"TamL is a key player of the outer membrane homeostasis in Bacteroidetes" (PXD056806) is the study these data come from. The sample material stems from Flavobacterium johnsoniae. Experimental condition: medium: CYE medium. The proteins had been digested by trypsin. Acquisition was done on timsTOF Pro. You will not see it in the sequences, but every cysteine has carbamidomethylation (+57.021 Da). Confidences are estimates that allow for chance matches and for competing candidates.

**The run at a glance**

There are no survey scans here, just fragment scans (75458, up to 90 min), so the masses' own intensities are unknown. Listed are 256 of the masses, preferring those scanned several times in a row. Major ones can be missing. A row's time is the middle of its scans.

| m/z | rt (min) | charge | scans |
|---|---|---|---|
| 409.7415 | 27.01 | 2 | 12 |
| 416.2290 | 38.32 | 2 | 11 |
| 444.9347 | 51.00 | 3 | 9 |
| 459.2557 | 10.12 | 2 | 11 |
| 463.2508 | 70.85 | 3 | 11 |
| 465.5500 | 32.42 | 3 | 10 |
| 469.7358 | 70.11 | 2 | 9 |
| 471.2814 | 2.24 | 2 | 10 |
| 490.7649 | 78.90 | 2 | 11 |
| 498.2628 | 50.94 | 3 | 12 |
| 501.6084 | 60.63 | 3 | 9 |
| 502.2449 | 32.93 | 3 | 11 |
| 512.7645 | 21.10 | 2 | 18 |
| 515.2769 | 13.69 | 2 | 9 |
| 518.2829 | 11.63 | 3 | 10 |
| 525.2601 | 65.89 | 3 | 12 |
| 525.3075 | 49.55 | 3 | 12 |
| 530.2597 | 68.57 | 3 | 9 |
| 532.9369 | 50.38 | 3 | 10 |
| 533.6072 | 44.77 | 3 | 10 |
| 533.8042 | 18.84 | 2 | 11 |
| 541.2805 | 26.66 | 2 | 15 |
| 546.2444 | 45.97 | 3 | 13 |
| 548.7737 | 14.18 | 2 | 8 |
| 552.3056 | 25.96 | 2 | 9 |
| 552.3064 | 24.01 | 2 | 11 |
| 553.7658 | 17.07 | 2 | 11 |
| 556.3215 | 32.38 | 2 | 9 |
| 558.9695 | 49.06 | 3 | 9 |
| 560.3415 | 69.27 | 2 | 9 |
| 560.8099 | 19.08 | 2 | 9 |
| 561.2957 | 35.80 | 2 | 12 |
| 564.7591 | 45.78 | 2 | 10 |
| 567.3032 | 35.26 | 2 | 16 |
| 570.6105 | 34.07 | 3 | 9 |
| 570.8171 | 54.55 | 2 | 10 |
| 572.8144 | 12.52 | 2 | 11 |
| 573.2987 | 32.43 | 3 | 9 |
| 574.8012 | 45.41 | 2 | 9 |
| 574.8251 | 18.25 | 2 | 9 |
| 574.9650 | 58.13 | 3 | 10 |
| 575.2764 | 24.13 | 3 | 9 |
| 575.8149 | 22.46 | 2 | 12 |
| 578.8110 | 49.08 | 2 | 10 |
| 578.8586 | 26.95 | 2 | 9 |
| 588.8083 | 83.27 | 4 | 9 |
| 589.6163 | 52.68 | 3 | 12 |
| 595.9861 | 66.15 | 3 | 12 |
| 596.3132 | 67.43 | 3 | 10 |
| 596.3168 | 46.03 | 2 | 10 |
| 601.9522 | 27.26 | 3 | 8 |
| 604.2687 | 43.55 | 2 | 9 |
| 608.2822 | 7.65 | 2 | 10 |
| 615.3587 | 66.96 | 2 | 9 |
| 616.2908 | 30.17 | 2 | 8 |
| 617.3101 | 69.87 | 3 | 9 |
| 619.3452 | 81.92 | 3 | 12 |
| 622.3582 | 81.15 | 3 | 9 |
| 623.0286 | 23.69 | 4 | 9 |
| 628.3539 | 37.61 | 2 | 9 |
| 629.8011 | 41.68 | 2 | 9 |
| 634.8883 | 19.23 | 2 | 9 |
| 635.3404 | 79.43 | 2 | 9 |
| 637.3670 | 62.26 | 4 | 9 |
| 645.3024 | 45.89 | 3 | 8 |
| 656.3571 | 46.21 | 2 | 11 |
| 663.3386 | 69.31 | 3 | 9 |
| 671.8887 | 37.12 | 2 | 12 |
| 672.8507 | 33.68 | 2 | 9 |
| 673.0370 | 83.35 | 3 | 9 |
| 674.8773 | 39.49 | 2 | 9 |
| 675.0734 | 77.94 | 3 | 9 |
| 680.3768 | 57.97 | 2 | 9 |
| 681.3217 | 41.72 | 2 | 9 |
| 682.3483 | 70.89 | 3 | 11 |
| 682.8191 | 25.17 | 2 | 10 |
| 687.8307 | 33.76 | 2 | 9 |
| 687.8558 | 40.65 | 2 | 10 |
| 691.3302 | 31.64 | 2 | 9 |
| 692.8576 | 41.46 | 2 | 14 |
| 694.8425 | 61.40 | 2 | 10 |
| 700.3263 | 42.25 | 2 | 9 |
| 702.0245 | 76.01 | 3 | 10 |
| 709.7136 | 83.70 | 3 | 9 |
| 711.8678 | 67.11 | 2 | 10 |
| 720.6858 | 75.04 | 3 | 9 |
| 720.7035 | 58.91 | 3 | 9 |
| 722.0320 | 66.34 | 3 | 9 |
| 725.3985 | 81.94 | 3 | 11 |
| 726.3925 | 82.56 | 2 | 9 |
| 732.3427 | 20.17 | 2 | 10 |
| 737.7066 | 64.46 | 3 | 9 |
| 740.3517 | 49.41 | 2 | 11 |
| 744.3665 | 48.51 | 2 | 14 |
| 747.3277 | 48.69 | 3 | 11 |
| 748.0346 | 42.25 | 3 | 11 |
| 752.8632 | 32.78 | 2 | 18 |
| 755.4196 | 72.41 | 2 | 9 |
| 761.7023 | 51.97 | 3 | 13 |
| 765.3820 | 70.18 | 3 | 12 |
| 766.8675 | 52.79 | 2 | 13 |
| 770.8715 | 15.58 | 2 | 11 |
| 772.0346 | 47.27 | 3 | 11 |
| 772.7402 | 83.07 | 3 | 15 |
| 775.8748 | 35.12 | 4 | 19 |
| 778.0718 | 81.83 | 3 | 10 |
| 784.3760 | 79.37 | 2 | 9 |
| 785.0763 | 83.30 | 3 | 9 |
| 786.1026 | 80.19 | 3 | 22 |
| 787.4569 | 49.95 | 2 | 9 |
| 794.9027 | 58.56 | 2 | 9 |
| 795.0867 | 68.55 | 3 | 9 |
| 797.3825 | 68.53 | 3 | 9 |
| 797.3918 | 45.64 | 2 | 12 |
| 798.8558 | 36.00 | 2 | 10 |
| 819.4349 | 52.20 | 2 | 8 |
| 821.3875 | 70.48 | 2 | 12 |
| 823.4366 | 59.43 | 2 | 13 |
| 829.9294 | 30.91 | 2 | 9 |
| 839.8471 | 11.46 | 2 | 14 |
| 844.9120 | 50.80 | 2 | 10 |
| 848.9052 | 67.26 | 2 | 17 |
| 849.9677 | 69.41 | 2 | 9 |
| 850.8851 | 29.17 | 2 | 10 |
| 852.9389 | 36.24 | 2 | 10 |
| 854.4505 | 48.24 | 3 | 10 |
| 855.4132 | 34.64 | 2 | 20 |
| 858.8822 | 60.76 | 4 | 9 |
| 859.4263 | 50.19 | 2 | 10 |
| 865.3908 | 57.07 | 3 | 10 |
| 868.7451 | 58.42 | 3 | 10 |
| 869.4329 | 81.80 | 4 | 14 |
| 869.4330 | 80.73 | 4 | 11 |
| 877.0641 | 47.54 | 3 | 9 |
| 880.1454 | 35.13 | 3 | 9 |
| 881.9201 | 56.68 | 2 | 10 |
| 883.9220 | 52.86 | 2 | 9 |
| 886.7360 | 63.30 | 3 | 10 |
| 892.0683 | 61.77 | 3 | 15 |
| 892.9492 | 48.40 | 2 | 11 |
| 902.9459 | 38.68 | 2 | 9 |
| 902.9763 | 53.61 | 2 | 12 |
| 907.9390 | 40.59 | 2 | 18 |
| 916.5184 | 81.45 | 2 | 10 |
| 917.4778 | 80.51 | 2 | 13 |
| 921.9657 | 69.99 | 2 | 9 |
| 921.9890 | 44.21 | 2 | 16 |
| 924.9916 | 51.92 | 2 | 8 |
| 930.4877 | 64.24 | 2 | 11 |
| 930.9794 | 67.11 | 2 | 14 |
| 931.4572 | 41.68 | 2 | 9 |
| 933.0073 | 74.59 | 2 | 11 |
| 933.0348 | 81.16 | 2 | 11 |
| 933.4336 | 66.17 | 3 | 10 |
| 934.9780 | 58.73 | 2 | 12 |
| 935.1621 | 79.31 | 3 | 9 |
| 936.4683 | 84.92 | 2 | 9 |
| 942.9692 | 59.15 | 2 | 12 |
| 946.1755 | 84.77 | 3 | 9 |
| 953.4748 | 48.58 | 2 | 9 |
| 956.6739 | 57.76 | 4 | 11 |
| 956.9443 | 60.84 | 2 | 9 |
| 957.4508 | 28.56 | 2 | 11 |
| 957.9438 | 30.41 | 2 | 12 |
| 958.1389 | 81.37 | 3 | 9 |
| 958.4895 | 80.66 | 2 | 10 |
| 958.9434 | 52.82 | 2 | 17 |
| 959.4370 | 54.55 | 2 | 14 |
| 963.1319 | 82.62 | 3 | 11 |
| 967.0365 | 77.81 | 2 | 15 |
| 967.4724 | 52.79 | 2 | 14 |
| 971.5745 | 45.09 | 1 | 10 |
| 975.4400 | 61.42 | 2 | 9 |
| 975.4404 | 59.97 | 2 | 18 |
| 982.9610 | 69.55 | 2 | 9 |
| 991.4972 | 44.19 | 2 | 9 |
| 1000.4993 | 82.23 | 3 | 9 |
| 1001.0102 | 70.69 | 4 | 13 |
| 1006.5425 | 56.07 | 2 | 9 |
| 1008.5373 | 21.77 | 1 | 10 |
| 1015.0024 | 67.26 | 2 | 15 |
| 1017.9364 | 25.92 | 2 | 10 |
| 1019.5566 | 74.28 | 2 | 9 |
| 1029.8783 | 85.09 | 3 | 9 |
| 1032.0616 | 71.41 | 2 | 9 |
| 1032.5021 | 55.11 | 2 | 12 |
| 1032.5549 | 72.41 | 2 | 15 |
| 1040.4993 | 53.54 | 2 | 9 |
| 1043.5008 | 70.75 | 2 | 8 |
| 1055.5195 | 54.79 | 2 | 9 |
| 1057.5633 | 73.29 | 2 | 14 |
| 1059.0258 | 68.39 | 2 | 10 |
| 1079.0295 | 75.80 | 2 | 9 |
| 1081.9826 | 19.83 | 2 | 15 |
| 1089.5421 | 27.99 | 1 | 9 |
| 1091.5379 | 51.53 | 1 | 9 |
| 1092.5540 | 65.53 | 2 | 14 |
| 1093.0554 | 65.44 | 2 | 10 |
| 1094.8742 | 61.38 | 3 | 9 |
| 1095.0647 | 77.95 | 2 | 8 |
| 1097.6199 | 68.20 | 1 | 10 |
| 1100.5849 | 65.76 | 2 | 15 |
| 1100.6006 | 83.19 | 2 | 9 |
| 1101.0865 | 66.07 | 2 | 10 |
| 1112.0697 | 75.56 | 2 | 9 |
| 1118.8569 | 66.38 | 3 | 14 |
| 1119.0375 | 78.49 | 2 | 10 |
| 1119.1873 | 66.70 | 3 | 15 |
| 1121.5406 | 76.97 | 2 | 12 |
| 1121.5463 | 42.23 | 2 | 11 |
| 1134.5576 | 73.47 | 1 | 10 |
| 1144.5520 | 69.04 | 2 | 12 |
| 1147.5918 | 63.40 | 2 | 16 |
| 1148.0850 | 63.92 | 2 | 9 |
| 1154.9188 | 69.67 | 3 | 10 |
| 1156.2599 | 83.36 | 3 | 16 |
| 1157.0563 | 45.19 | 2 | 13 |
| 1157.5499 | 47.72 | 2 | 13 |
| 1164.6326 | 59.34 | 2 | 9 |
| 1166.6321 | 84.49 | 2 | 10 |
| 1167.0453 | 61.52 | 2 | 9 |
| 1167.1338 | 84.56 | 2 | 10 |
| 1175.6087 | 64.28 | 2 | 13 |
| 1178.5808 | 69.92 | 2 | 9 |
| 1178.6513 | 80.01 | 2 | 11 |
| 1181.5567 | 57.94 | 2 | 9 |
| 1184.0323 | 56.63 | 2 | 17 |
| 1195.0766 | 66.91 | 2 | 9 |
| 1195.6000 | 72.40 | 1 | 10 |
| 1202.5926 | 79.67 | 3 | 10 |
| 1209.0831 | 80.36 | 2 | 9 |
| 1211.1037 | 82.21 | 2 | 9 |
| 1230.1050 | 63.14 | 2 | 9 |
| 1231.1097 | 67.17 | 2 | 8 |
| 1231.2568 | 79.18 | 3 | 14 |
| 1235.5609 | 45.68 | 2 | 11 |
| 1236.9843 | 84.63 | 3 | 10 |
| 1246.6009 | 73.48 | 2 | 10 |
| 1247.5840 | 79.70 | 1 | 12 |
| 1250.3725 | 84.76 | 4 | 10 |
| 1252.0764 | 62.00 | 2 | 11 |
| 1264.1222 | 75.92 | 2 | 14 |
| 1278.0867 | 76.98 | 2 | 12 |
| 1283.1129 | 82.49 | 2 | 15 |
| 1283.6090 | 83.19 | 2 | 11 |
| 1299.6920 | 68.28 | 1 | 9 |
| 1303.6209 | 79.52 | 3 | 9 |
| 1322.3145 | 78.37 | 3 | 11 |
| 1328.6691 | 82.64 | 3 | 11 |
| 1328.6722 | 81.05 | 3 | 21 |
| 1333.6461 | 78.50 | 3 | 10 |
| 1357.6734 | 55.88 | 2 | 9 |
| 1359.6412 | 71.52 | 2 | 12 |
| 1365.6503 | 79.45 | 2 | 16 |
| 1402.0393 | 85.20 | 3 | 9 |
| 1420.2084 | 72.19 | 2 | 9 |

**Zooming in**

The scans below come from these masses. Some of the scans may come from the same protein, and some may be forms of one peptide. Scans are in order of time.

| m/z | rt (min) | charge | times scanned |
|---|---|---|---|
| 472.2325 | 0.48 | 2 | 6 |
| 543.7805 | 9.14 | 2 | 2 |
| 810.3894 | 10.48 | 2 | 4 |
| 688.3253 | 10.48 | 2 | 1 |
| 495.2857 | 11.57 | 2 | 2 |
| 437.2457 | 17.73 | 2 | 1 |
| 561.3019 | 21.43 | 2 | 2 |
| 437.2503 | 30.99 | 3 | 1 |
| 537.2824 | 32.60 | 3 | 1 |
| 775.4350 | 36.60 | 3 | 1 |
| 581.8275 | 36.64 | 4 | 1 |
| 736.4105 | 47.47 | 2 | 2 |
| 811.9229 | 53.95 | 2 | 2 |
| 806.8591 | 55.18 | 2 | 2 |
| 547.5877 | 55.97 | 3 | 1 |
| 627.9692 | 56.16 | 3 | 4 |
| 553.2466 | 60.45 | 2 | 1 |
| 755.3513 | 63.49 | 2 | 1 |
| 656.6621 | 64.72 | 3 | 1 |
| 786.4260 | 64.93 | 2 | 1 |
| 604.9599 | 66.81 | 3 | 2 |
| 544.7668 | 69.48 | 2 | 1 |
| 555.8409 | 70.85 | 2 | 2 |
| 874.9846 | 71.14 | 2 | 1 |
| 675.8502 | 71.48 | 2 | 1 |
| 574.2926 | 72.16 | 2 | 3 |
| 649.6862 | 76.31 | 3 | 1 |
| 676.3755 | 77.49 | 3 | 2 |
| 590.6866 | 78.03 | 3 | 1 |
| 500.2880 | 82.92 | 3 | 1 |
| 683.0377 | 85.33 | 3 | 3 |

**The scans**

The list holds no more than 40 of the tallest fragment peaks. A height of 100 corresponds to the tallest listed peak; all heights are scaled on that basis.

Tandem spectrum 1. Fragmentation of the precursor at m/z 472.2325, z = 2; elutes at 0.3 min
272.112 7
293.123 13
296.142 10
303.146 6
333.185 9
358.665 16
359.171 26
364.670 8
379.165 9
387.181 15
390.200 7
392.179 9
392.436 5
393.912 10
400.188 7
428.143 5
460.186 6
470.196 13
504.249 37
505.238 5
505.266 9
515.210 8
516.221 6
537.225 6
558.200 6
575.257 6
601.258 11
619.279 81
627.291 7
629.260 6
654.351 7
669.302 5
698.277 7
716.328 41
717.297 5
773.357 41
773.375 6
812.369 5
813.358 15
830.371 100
Marked peaks:
mz,ion
333.185,y3
390.200,y4
504.249,y5
619.279,y6
716.328,y7
358.665,y7++
773.357,y8
387.181,y8++
830.371,y9
601.258,y6-H2O
812.369,y9-H2O
813.358,y9-NH3
537.225,b6-NH3
Assignment: LGGPDNGGTR (prob. 99%)

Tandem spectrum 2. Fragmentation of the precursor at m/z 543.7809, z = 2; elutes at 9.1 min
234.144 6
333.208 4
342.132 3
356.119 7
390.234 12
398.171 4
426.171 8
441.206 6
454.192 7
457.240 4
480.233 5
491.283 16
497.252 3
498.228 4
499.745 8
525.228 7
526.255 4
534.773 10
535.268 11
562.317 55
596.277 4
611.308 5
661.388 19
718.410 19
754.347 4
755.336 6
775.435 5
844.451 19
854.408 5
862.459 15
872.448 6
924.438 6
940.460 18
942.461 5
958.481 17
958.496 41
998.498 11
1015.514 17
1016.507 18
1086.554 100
Marked peaks:
mz,ion
234.144,y2
333.208,y3
390.234,y4
491.283,y5
562.317,y6
661.388,y7
718.410,y8
775.435,y9
844.451,y10
958.496,y11
1015.514,y12
426.171,b6
596.277,b8
754.347,b10
940.460,b12
998.498,y12-NH3
499.745,y12-NH3++
534.773,precursor-H2O++
535.268,precursor-NH3++
1086.554,precursor
Assignment: AGNS(-18.01)GGVATGVSK (prob. 80%)

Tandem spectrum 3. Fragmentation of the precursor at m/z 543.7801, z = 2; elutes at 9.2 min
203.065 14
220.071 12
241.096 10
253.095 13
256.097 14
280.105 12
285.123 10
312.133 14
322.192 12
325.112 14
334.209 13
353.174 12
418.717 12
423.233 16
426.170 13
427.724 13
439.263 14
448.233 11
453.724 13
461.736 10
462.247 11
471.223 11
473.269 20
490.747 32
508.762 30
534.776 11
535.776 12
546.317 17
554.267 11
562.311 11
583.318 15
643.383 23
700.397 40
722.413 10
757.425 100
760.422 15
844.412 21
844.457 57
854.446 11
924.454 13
Marked peaks:
mz,ion
473.269,y5
643.383,y7
322.192,y7++
700.397,y8
757.425,y9
844.457,y10
312.133,b4-H2O
426.170,b6-H2O
534.776,precursor-H2O++
Assignment: AGNSGGVAT(-18.01)GVSK (prob. 20%); or AGNSGGVATGVS(-18.01)K (prob. 15%)
Too few site-determining ions to place the modification firmly.

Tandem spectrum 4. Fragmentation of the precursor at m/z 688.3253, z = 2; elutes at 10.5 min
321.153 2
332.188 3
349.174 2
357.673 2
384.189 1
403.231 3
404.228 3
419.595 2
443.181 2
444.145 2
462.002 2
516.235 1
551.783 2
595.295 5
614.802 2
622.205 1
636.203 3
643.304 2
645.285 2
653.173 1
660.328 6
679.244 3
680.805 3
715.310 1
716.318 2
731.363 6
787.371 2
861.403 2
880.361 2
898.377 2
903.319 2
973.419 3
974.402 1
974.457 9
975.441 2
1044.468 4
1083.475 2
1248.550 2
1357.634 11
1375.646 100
Marked peaks:
mz,ion
332.188,y3
403.231,y4
660.328,y6
731.363,y7
974.457,y9
551.783,y10++
595.295,y11++
516.235,b5
645.285,b6
716.318,b7
973.419,b9
1044.468,b10
643.304,y6-NH3
357.673,y7-NH3++
384.189,b4-H2O
1083.475,b11-H2O
1375.646,precursor
Assignment: ADSKNEAQEAGQK (prob. 99%)

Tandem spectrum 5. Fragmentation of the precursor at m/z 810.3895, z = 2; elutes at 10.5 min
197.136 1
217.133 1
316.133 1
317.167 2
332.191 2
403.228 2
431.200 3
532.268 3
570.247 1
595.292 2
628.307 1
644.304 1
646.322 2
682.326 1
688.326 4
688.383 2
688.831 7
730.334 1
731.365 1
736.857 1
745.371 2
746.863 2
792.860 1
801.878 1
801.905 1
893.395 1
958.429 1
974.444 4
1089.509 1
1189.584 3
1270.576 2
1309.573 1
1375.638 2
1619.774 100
Compared with scan 4, this peptide measures about 244.13 Da heavier. Shared peaks include that scan's y3, y4, y7, y9 and y11++.
Marked peaks:
mz,ion
332.191,y3
403.228,y4
532.268,y5
731.365,y7
974.444,y9
1189.584,y11
595.292,y11++
1375.638,y13
688.326,y13++
431.200,b4
646.322,b6
628.307,b6-H2O
1270.576,b12-H2O
217.133,a2
801.878,precursor-NH3++
1619.774,precursor
Assignment: MIADSKNEAQEAGQK (prob. 99%)

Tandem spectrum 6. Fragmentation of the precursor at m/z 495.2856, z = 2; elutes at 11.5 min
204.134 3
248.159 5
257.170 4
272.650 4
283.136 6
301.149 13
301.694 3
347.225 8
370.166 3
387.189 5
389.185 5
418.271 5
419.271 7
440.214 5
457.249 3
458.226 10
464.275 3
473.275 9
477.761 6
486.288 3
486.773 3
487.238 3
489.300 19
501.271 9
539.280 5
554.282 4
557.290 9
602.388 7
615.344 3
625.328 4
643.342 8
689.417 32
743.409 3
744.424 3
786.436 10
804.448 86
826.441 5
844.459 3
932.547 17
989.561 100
Marked peaks:
mz,ion
248.159,y2
347.225,y3
418.271,y4
489.300,y5
602.388,y6
301.694,y6++
689.417,y7
804.448,y8
932.547,y9
301.149,b3
501.271,b5
643.342,b7
786.436,y8-H2O
283.136,b3-H2O
370.166,b4-H2O
625.328,b7-H2O
826.441,b9-NH3
473.275,a5
615.344,a7
486.288,precursor-H2O++
486.773,precursor-NH3++
989.561,precursor
387.189,internal DSIA
Assignment: GKDSIAAVTK (prob. 99%)

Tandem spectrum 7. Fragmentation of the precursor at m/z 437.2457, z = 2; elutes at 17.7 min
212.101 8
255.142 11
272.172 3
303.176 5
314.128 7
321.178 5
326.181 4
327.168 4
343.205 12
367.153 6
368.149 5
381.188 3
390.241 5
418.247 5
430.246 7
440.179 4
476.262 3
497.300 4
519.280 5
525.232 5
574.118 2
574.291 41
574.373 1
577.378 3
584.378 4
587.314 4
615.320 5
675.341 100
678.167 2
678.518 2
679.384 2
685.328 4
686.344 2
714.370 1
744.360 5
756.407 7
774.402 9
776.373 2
Marked peaks:
mz,ion
272.172,y2
343.205,y3
430.246,y4
255.142,y2-NH3
326.181,y3-NH3
Assignment: TAVATSAPR (prob. 45%)

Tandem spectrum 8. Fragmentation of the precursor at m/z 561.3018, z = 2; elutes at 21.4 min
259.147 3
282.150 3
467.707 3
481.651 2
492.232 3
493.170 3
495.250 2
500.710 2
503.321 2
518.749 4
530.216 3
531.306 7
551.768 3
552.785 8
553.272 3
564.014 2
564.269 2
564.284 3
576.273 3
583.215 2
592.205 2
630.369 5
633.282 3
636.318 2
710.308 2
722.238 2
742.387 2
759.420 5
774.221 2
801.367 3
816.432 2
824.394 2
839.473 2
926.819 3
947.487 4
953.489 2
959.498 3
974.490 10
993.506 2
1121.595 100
Marked peaks:
mz,ion
492.232,y4
531.306,b4
630.369,b5
759.420,b6
947.487,y8-H2O
742.387,b6-NH3
552.785,precursor-NH3++
1121.595,precursor
Assignment: RINFVQ(+0.98)SEK (prob. 50%)

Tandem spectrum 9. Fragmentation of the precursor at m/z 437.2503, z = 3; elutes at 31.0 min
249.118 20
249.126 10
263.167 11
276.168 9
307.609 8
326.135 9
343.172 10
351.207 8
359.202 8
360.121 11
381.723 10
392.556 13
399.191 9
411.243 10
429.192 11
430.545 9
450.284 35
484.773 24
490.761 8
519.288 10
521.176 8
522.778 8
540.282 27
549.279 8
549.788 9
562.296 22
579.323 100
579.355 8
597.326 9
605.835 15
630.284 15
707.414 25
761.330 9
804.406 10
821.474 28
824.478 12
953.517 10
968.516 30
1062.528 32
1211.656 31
Marked peaks:
mz,ion
450.284,y3
579.323,y4
707.414,y5
821.474,y6
411.243,y6++
968.516,y7
484.773,y7++
605.835,y9++
562.296,y4-NH3
540.282,y8-H2O++
597.326,y9-NH3++
Assignment: VIEFNKEFKR (prob. 90%)

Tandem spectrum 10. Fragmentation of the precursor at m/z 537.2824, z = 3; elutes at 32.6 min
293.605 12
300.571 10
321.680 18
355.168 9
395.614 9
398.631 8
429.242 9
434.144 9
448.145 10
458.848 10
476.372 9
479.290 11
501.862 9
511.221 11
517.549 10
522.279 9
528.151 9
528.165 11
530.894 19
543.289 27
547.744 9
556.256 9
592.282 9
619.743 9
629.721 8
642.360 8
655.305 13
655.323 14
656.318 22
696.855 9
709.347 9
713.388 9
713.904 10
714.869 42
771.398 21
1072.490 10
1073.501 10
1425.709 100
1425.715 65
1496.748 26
Marked peaks:
mz,ion
429.242,y4
543.289,y5
642.360,y6
321.680,y6++
771.398,y7
1072.490,y9
1425.715,y12
1496.748,y13
696.855,b12++
592.282,y10-NH3++
656.318,y11-NH3++
655.323,internal PQKDW
1073.501,y9 isotope
Assignment: LAPQKDWEVNNPAK (prob. 99%)

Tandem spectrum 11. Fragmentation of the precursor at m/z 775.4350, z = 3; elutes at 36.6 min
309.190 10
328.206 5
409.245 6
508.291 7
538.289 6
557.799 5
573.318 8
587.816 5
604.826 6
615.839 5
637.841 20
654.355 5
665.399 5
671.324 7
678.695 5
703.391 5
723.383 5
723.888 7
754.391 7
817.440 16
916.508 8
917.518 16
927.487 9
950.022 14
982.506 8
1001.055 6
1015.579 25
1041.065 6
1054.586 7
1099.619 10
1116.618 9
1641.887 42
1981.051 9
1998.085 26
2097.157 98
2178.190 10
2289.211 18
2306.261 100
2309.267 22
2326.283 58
Marked peaks:
mz,ion
703.391,y6
817.440,y7
916.508,y8
1015.579,y9
508.291,y9++
1116.618,y10
723.383,y13++
1641.887,y15
950.022,y17++
1998.085,y18
2097.157,y19
604.826,b11++
2178.190,b20
1099.619,y10-NH3
1981.051,y18-NH3
309.190,b3-H2O
409.245,b4-NH3
538.289,b5-NH3
665.399,b6-H2O
723.888,y13++ isotope
Assignment: QVVVEKPVNNTTVVNDKDVVK (prob. 99%)

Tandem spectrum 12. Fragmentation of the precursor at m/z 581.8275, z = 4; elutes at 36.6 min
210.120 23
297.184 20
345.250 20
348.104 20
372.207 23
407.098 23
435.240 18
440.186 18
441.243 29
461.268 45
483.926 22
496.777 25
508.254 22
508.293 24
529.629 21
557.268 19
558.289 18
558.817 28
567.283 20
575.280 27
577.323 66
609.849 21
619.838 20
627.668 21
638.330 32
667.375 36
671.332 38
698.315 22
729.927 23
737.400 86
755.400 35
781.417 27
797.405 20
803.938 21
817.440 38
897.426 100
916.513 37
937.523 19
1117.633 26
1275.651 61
The same neutral mass as scan 11, in a different charge state and at about the same time. Shared peaks include that scan's y7, y8 and y9++.
Marked peaks:
mz,ion
345.250,y3
817.440,y7
916.513,y8
508.293,y9++
558.817,y10++
577.323,precursor-H2O++++
Assignment: QVVVEKPVNNTTVVNDKDVVK (prob. 90%)

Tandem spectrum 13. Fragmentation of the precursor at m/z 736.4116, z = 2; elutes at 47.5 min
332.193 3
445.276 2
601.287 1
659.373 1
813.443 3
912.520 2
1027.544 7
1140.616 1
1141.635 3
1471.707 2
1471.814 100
Marked peaks:
mz,ion
332.193,y3
445.276,y4
659.373,y6
601.287,b5
813.443,b7
912.520,b8
1027.544,b9
1140.616,b10
1471.814,precursor
Assignment: ITDRDVIVDINAK (prob. 90%)

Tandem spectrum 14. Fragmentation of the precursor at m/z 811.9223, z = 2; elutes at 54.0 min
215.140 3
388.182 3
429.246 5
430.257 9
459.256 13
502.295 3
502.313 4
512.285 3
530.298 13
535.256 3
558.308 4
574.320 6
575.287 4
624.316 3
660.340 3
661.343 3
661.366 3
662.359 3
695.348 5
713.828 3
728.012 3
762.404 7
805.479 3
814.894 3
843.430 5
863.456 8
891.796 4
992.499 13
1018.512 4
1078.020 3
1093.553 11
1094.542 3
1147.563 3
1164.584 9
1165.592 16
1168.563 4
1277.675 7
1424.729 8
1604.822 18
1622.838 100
Marked peaks:
mz,ion
574.320,y5
661.366,y6
762.404,y7
863.456,y8
992.499,y9
1093.553,y10
1164.584,y11
1277.675,y12
1424.729,y13
459.256,b4
530.298,b5
1147.563,y11-NH3
512.285,b5-H2O
843.430,b8-H2O
1622.838,precursor
429.246,internal PFIA
Assignment: TPFIATETTSGLQTR (prob. 99%)

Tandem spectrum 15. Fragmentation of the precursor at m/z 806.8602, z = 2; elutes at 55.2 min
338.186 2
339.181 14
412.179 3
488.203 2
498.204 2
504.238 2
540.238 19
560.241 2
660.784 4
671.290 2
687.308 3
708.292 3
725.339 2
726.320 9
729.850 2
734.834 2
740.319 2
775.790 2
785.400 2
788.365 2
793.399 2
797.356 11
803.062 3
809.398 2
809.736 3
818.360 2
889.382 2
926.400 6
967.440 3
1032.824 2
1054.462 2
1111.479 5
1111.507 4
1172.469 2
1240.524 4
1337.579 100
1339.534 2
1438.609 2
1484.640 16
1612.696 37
Marked peaks:
mz,ion
338.186,y2
540.238,y4
726.320,y5
797.356,y6
926.400,y7
1054.462,y8
1111.479,y9
1240.524,y10
1337.579,y11
1484.640,y12
687.308,b7
1438.609,b13
660.784,y11-NH3++
1612.696,precursor
Assignment: AGFPEGQEAWSDYR (prob. 99%)

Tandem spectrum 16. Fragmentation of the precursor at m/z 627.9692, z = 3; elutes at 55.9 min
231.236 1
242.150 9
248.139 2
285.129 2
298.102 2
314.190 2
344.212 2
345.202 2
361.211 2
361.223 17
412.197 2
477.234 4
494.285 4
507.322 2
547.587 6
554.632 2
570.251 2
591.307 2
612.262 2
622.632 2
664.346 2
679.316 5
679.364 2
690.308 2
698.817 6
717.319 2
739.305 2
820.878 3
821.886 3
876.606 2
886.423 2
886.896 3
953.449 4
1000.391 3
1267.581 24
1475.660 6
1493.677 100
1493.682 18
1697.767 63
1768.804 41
Marked peaks:
mz,ion
494.285,y3
477.234,y7++
1267.581,y10
698.817,y11++
1493.677,y12
820.878,y13++
547.587,y13+++
1697.767,y14
1768.804,y15
242.150,b3
314.190,y2-NH3
679.316,y5-NH3
690.308,y11-NH3++
1475.660,y12-H2O
612.262,internal PEGQEA
Assignment: IAGFPEGQEAWSDYRR (prob. 99%)

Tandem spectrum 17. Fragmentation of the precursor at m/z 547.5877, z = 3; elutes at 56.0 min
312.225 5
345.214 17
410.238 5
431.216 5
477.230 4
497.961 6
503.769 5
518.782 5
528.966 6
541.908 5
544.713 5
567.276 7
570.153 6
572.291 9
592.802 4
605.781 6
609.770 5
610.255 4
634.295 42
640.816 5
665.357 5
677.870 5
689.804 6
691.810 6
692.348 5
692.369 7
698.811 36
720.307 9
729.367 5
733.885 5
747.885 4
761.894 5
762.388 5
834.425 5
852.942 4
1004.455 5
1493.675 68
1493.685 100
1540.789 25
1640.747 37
Compared with scan 16, the neutral mass is about 241.14 Da lighter. Shared peaks include scan 16's y7++, y11++ and y12.
Marked peaks:
mz,ion
477.230,y7++
605.781,y9++
634.295,y10++
698.811,y11++
1493.675,y12
689.804,y11-H2O++
541.908,precursor-NH3+++
1640.747,precursor
Assignment: FPEGQEAWSDYRR (prob. 90%)

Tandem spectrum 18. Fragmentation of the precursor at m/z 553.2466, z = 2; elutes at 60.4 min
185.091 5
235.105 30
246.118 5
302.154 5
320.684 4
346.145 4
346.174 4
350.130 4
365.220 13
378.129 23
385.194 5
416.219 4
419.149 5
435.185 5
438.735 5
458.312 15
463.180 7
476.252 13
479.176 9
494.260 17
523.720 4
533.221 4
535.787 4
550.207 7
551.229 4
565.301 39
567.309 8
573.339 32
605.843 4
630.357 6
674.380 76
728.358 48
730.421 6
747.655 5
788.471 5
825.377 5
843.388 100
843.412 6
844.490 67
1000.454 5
Marked peaks:
mz,ion
365.220,y3
494.260,y4
565.301,y5
728.358,y6
843.388,y7
378.129,b3
476.252,y4-H2O
825.377,y7-H2O
235.105,a2
350.130,a3
435.185,internal YAEA
479.176,internal DYAE
Assignment: DFDYAEAFK (prob. 99%)

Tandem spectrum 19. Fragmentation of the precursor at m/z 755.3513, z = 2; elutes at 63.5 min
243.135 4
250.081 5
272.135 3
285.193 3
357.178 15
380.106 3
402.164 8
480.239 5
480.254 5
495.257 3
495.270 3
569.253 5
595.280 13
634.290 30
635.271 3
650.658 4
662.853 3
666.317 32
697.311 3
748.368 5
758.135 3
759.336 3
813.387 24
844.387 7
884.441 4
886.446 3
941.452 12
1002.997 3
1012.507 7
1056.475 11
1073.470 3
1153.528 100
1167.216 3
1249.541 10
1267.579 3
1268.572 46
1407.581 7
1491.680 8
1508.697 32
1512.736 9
Marked peaks:
mz,ion
480.254,y4
595.280,y5
666.317,y6
813.387,y7
941.452,y8
1056.475,y9
1153.528,y10
1267.579,y11
634.290,y11++
243.135,b2
357.178,b3
569.253,b5
697.311,b6
844.387,b7
1249.541,y11-H2O
Assignment: LENPDQFADAFSR (prob. 99%)

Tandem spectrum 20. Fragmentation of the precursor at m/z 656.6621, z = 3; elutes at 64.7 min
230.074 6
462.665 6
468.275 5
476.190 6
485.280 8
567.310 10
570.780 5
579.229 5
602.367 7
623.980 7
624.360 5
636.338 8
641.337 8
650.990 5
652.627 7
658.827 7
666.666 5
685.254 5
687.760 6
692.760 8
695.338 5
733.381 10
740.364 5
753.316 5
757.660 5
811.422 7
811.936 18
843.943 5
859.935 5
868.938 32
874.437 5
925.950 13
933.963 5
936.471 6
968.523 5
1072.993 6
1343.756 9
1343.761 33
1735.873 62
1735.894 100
Marked peaks:
mz,ion
733.381,y6
567.310,y10++
1343.756,y12
811.422,y14++
1735.894,y15
933.963,y16++
859.935,y15-NH3++
650.990,precursor-NH3+++
Assignment: TMNDYPLSSILDKQNTK (prob. 90%)

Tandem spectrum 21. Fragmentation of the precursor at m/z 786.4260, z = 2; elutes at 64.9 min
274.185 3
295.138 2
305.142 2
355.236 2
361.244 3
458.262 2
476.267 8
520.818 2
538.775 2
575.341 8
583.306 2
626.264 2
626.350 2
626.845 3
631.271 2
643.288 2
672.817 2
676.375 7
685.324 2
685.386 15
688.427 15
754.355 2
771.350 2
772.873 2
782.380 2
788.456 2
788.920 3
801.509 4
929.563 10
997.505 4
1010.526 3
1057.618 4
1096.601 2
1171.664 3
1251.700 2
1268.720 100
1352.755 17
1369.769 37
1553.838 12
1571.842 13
Marked peaks:
mz,ion
361.244,y3
476.267,y4
575.341,y5
688.427,y6
801.509,y7
929.563,y8
1057.618,y9
1171.664,y10
1268.720,y11
1369.769,y12
685.386,y12++
643.288,b6
771.350,b7
997.505,b9
1096.601,b10
458.262,y4-H2O
1251.700,y11-NH3
626.350,y11-NH3++
1352.755,y12-NH3
676.375,y12-H2O++
626.264,b6-NH3
1571.842,precursor
355.236,internal QLL
Assignment: AMTPNQQLLVDTIK (prob. 99%)

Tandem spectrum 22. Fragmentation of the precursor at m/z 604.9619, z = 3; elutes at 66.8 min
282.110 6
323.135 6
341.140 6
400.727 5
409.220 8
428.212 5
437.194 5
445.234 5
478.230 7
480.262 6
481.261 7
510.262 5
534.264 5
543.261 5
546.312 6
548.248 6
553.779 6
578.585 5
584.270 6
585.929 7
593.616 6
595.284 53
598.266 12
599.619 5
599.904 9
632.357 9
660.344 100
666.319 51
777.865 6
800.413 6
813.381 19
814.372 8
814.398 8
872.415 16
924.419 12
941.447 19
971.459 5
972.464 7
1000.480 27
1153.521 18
Compared with scan 19, this peptide measures about 303.18 Da heavier. Recurring here: scan 19's y4, y5, y6, y7, y8 and y10. Shifted by that mass: that scan's b2 to 546.312 (b4 here), b3 to 660.344 (b5 here), b5 to 872.415 (b7 here), b6 to 1000.480 (b8 here).
Marked peaks:
mz,ion
409.220,y3
480.262,y4
595.284,y5
666.319,y6
813.381,y7
941.447,y8
1153.521,y10
546.312,b4
660.344,b5
872.415,b7
1000.480,b8
924.419,y8-NH3
Assignment: RFLENPDQFADAFSR (prob. 99%)

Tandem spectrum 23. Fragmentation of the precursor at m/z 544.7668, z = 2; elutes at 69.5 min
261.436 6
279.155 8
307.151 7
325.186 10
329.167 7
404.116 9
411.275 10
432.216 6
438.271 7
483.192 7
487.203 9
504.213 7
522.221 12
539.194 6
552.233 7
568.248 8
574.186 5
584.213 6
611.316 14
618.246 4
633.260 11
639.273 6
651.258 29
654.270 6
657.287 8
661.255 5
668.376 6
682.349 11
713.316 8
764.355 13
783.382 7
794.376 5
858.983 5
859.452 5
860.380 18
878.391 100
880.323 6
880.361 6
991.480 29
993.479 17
Marked peaks:
mz,ion
522.221,y4
651.258,y5
764.355,y6
878.391,y7
991.480,y8
325.186,b3
438.271,b4
682.349,b6
504.213,y4-H2O
633.260,y5-H2O
860.380,y7-H2O
487.203,internal IEDE
Assignment: PINIEDEMK (prob. 99%)

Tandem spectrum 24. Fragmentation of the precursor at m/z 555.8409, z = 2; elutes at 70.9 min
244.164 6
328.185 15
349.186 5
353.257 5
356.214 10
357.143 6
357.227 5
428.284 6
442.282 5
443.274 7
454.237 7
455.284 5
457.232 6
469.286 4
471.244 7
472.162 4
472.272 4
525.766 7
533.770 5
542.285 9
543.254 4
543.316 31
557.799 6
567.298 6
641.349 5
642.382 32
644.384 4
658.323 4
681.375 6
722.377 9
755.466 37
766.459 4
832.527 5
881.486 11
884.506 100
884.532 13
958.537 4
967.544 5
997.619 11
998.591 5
Marked peaks:
mz,ion
244.164,y2
428.284,y4
543.316,y5
642.382,y6
755.466,y7
884.506,y8
356.214,b3
328.185,internal LVD
455.284,internal IELV
457.232,internal ELVD
Assignment: IIELVDIAPK (prob. 99%)

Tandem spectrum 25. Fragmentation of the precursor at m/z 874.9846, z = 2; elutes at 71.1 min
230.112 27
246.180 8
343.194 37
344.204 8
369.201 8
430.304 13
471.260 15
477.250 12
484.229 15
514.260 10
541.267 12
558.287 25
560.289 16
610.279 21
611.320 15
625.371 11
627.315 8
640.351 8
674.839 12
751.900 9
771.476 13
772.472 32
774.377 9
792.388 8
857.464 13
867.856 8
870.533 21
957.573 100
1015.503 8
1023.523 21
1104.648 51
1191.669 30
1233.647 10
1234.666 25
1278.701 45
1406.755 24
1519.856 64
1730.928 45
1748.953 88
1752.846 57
Marked peaks:
mz,ion
246.180,y2
430.304,y4
771.476,y7
870.533,y8
957.573,y9
1104.648,y10
1191.669,y11
1278.701,y12
1406.755,y13
1519.856,y14
230.112,b2
343.194,b3
471.260,b4
558.287,b5
792.388,b7
751.900,y14-NH3++
541.267,b5-NH3
627.315,b6-H2O
774.377,b7-H2O
1748.953,precursor
Assignment: TQLQSSFSVNNIALVK (prob. 99%)

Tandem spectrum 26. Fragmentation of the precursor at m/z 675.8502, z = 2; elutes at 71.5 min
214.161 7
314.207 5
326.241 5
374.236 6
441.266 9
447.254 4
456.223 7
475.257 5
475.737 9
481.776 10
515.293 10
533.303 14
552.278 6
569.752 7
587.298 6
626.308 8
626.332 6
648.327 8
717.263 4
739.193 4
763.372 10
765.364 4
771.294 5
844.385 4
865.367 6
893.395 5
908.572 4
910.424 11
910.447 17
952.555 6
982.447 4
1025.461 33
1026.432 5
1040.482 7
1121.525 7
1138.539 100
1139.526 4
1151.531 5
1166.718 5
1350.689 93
Marked peaks:
mz,ion
533.303,y4
648.327,y5
763.372,y6
910.424,y7
1025.461,y8
1138.539,y9
626.308,y10++
326.241,b3
441.266,b4
515.293,y4-H2O
893.395,y7-NH3
1121.525,y9-NH3
1350.689,precursor
Assignment: VILDFDDEKTR (prob. 99%)

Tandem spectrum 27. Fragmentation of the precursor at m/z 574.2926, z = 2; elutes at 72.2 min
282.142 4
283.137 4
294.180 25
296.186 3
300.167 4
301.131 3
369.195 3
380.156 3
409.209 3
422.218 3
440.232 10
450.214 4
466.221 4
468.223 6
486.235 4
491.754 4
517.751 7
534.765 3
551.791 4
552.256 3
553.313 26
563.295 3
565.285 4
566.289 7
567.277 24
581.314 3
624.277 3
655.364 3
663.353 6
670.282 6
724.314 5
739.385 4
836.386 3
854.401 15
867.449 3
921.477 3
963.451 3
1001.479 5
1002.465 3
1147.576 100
Marked peaks: none
Assignment: none found

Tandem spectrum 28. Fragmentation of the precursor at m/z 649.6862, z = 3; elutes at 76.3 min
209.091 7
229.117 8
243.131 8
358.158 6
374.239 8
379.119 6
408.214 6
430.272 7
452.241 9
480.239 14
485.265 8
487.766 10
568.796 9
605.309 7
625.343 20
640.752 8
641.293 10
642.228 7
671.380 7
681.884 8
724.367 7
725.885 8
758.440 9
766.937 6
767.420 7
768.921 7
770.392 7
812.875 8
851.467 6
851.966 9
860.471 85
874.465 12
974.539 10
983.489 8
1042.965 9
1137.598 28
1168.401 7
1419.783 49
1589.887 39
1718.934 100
Marked peaks:
mz,ion
568.796,y9++
625.343,y10++
681.884,y11++
1419.783,y12
766.937,y13++
1589.887,y14
1718.934,y15
229.117,b2
358.158,b3
485.265,y4-NH3
243.131,internal IE
Assignment: DIEGIGIIYLDDKDIVR (prob. 90%)

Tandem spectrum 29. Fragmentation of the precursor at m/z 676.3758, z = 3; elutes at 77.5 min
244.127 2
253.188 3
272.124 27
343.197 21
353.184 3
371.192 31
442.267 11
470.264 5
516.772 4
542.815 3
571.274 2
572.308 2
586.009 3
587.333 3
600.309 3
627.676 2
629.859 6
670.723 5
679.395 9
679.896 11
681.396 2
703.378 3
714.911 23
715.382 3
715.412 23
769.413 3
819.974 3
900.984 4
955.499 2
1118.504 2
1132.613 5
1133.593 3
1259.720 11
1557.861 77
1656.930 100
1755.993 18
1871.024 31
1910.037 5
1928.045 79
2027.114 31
Marked peaks:
mz,ion
703.378,y5
516.772,y8++
629.859,y10++
679.395,y11++
714.911,y12++
1557.861,y13
1656.930,y14
1755.993,y15
1871.024,y16
1928.045,y17
272.124,b3
371.192,b4
470.264,b5
769.413,b8
1910.037,y17-H2O
353.184,b4-H2O
244.127,a3
343.197,a4
442.267,a5
2027.114,precursor
679.896,y11++ isotope
715.412,y12++ isotope
Assignment: VGDVVEAVILTLDREDRK (prob. 99%)

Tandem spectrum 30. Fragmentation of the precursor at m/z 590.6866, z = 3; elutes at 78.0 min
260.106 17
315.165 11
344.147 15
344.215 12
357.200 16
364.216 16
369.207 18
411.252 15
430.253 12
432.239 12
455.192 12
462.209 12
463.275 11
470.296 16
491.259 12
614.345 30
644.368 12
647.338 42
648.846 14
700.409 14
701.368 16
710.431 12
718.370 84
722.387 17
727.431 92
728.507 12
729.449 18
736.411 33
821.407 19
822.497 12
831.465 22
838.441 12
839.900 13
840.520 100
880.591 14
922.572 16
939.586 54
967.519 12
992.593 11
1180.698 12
Marked peaks:
mz,ion
432.239,y4
647.338,y7
718.370,y8
831.465,y9
614.345,b6
727.431,b7
364.216,b7++
840.520,b8
939.586,b9
470.296,b9++
315.165,y7-H2O++
411.252,b4-NH3
822.497,b8-H2O
922.572,b9-NH3
Assignment: KVSLADLIVLAGSAGVEK (prob. 90%)

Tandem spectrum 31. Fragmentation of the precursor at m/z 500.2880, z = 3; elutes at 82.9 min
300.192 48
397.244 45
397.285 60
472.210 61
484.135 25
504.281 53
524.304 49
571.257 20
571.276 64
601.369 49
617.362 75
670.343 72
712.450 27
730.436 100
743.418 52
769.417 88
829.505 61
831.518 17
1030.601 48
Marked peaks:
mz,ion
504.281,y4
617.362,y5
730.436,y6
829.505,y7
670.343,b7
769.417,b8
Assignment: VGDVVEAVILTLDR (prob. 90%)

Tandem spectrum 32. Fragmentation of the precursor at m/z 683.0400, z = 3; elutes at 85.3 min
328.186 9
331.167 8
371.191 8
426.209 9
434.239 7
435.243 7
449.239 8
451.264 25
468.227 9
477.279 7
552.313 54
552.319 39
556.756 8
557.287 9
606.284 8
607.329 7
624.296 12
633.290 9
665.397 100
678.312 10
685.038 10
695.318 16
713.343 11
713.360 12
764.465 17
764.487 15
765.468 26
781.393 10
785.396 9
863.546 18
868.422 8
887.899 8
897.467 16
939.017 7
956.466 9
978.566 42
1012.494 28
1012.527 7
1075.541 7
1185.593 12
Marked peaks:
mz,ion
451.264,y3
552.313,y4
665.397,y5
764.465,y6
978.566,y8
713.343,b7
956.466,b10
434.239,y3-NH3
328.186,internal IDV
371.191,internal AAID
Assignment: ATPIENSTAAIDVVLTYLR (prob. 90%)

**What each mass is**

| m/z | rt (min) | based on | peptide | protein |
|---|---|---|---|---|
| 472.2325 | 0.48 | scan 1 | LGGPDNGGTR | RagB/SusD domain protein (A5FB66) |
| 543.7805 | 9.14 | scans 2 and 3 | AGNS(-18.01)GGVATGVSK (uncertain) | RagB/SusD domain protein (A5FB66), if the peptide is right |
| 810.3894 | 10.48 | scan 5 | MIADSKNEAQEAGQK | atpF |
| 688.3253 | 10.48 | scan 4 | ADSKNEAQEAGQK | atpF |
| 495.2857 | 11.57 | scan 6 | GKDSIAAVTK | gyrA |
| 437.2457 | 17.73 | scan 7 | TAVATSAPR (only a guess) | Haloacid dehalogenase superfamily, subfamily IA, variant 3 with third motif having DD or ED (A0A1M5GWS9), if the peptide is right |
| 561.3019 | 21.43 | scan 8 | RINFVQ(+0.98)SEK (uncertain) | RagB/SusD domain protein (A5FB66), if the peptide is right |
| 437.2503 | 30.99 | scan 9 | VIEFNKEFKR | 30S ribosomal protein S1 (A0A1M6TFV7) |
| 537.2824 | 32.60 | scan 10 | LAPQKDWEVNNPAK | katG |
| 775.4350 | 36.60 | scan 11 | QVVVEKPVNNTTVVNDKDVVK | OmpA-OmpF porin, OOP family (A0A1M5R9S3) |
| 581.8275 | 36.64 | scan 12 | QVVVEKPVNNTTVVNDKDVVK | OmpA-OmpF porin, OOP family (A0A1M5R9S3) |
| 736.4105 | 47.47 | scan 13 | ITDRDVIVDINAK | 30S ribosomal protein S1 (A0A1M6TFV7) |
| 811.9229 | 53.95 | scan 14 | TPFIATETTSGLQTR | Candidate beta-galactosidase Glycoside hydrolase family 2 (A5FLV7) |
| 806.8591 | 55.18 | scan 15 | AGFPEGQEAWSDYR | RagB/SusD domain protein (A5FB66) |
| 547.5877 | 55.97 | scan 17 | FPEGQEAWSDYRR | RagB/SusD domain protein (A5FB66) |
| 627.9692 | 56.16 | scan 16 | IAGFPEGQEAWSDYRR | RagB/SusD domain protein (A5FB66) |
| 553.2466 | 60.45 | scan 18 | DFDYAEAFK | katG |
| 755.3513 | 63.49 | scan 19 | LENPDQFADAFSR | katG |
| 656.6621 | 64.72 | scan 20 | TMNDYPLSSILDKQNTK | PRiA4b ORF-3-like protein (A0A1M6WVB5) |
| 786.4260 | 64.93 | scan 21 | AMTPNQQLLVDTIK | PhoH-like protein (A0A1M7FNI2) |
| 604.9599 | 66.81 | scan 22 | RFLENPDQFADAFSR | katG |
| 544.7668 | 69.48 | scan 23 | PINIEDEMK | gyrA |
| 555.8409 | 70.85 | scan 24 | IIELVDIAPK | PhoH-like protein (A0A1M7FNI2) |
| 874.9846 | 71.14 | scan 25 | TQLQSSFSVNNIALVK | gyrA |
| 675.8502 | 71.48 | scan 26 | VILDFDDEKTR | 30S ribosomal protein S1 (A0A1M6TFV7) |
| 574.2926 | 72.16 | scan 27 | no label | - |
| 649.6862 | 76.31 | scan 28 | DIEGIGIIYLDDKDIVR | PhoH-like protein (A0A1M7FNI2) |
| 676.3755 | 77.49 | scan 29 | VGDVVEAVILTLDREDRK | 30S ribosomal protein S1 (A0A1M6TFV7) |
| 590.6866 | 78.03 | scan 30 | KVSLADLIVLAGSAGVEK | katG |
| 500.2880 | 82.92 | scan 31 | VGDVVEAVILTLDR | 30S ribosomal protein S1 (A0A1M6TFV7) |
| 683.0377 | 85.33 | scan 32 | ATPIENSTAAIDVVLTYLR | OmpA-OmpF porin, OOP family (A0A1M5R9S3) |

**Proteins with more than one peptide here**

- Scans 1, 15, 16 and 17: 4 peptides of RagB/SusD domain protein (Fjoh_4558, A5FB66). These scans cover residues 444-459 and 507-516 of its 526 residues. Scans 2, 3 and 8 may belong here too.
- Scans 4 and 5: 2 peptides of ATP synthase subunit b (atpF, A5FL32). These scans cover residues 92-106 of its 166 residues.
- Scans 6, 23 and 25: 3 peptides of DNA gyrase subunit A (gyrA, A5FGR8). These scans cover residues 9-17, 321-336 and 808-817 of its 879 residues.
- Scans 9, 13, 26, 29 and 31: 5 peptides of 30S ribosomal protein S1 (SAMN05444388_11595, A0A1M6TFV7). These scans cover residues 59-71, 269-279, 349-366 and 526-535 of its 591 residues.
- Scans 10, 18, 19, 22 and 30: 5 peptides of Catalase-peroxidase (katG, A5FD11). These scans cover residues 54-62, 413-427, 516-529 and 553-570 of its 757 residues.
- Scans 11, 12 and 32: 2 peptides of OmpA-OmpF porin, OOP family (SAMN05444388_10859, A0A1M5R9S3). These scans cover residues 244-264 and 281-299 of its 376 residues.
- Scans 21, 24 and 28: 3 peptides of PhoH-like protein (SAMN05444388_12114, A0A1M7FNI2). These scans cover residues 5-14, 109-122 and 282-298 of its 316 residues.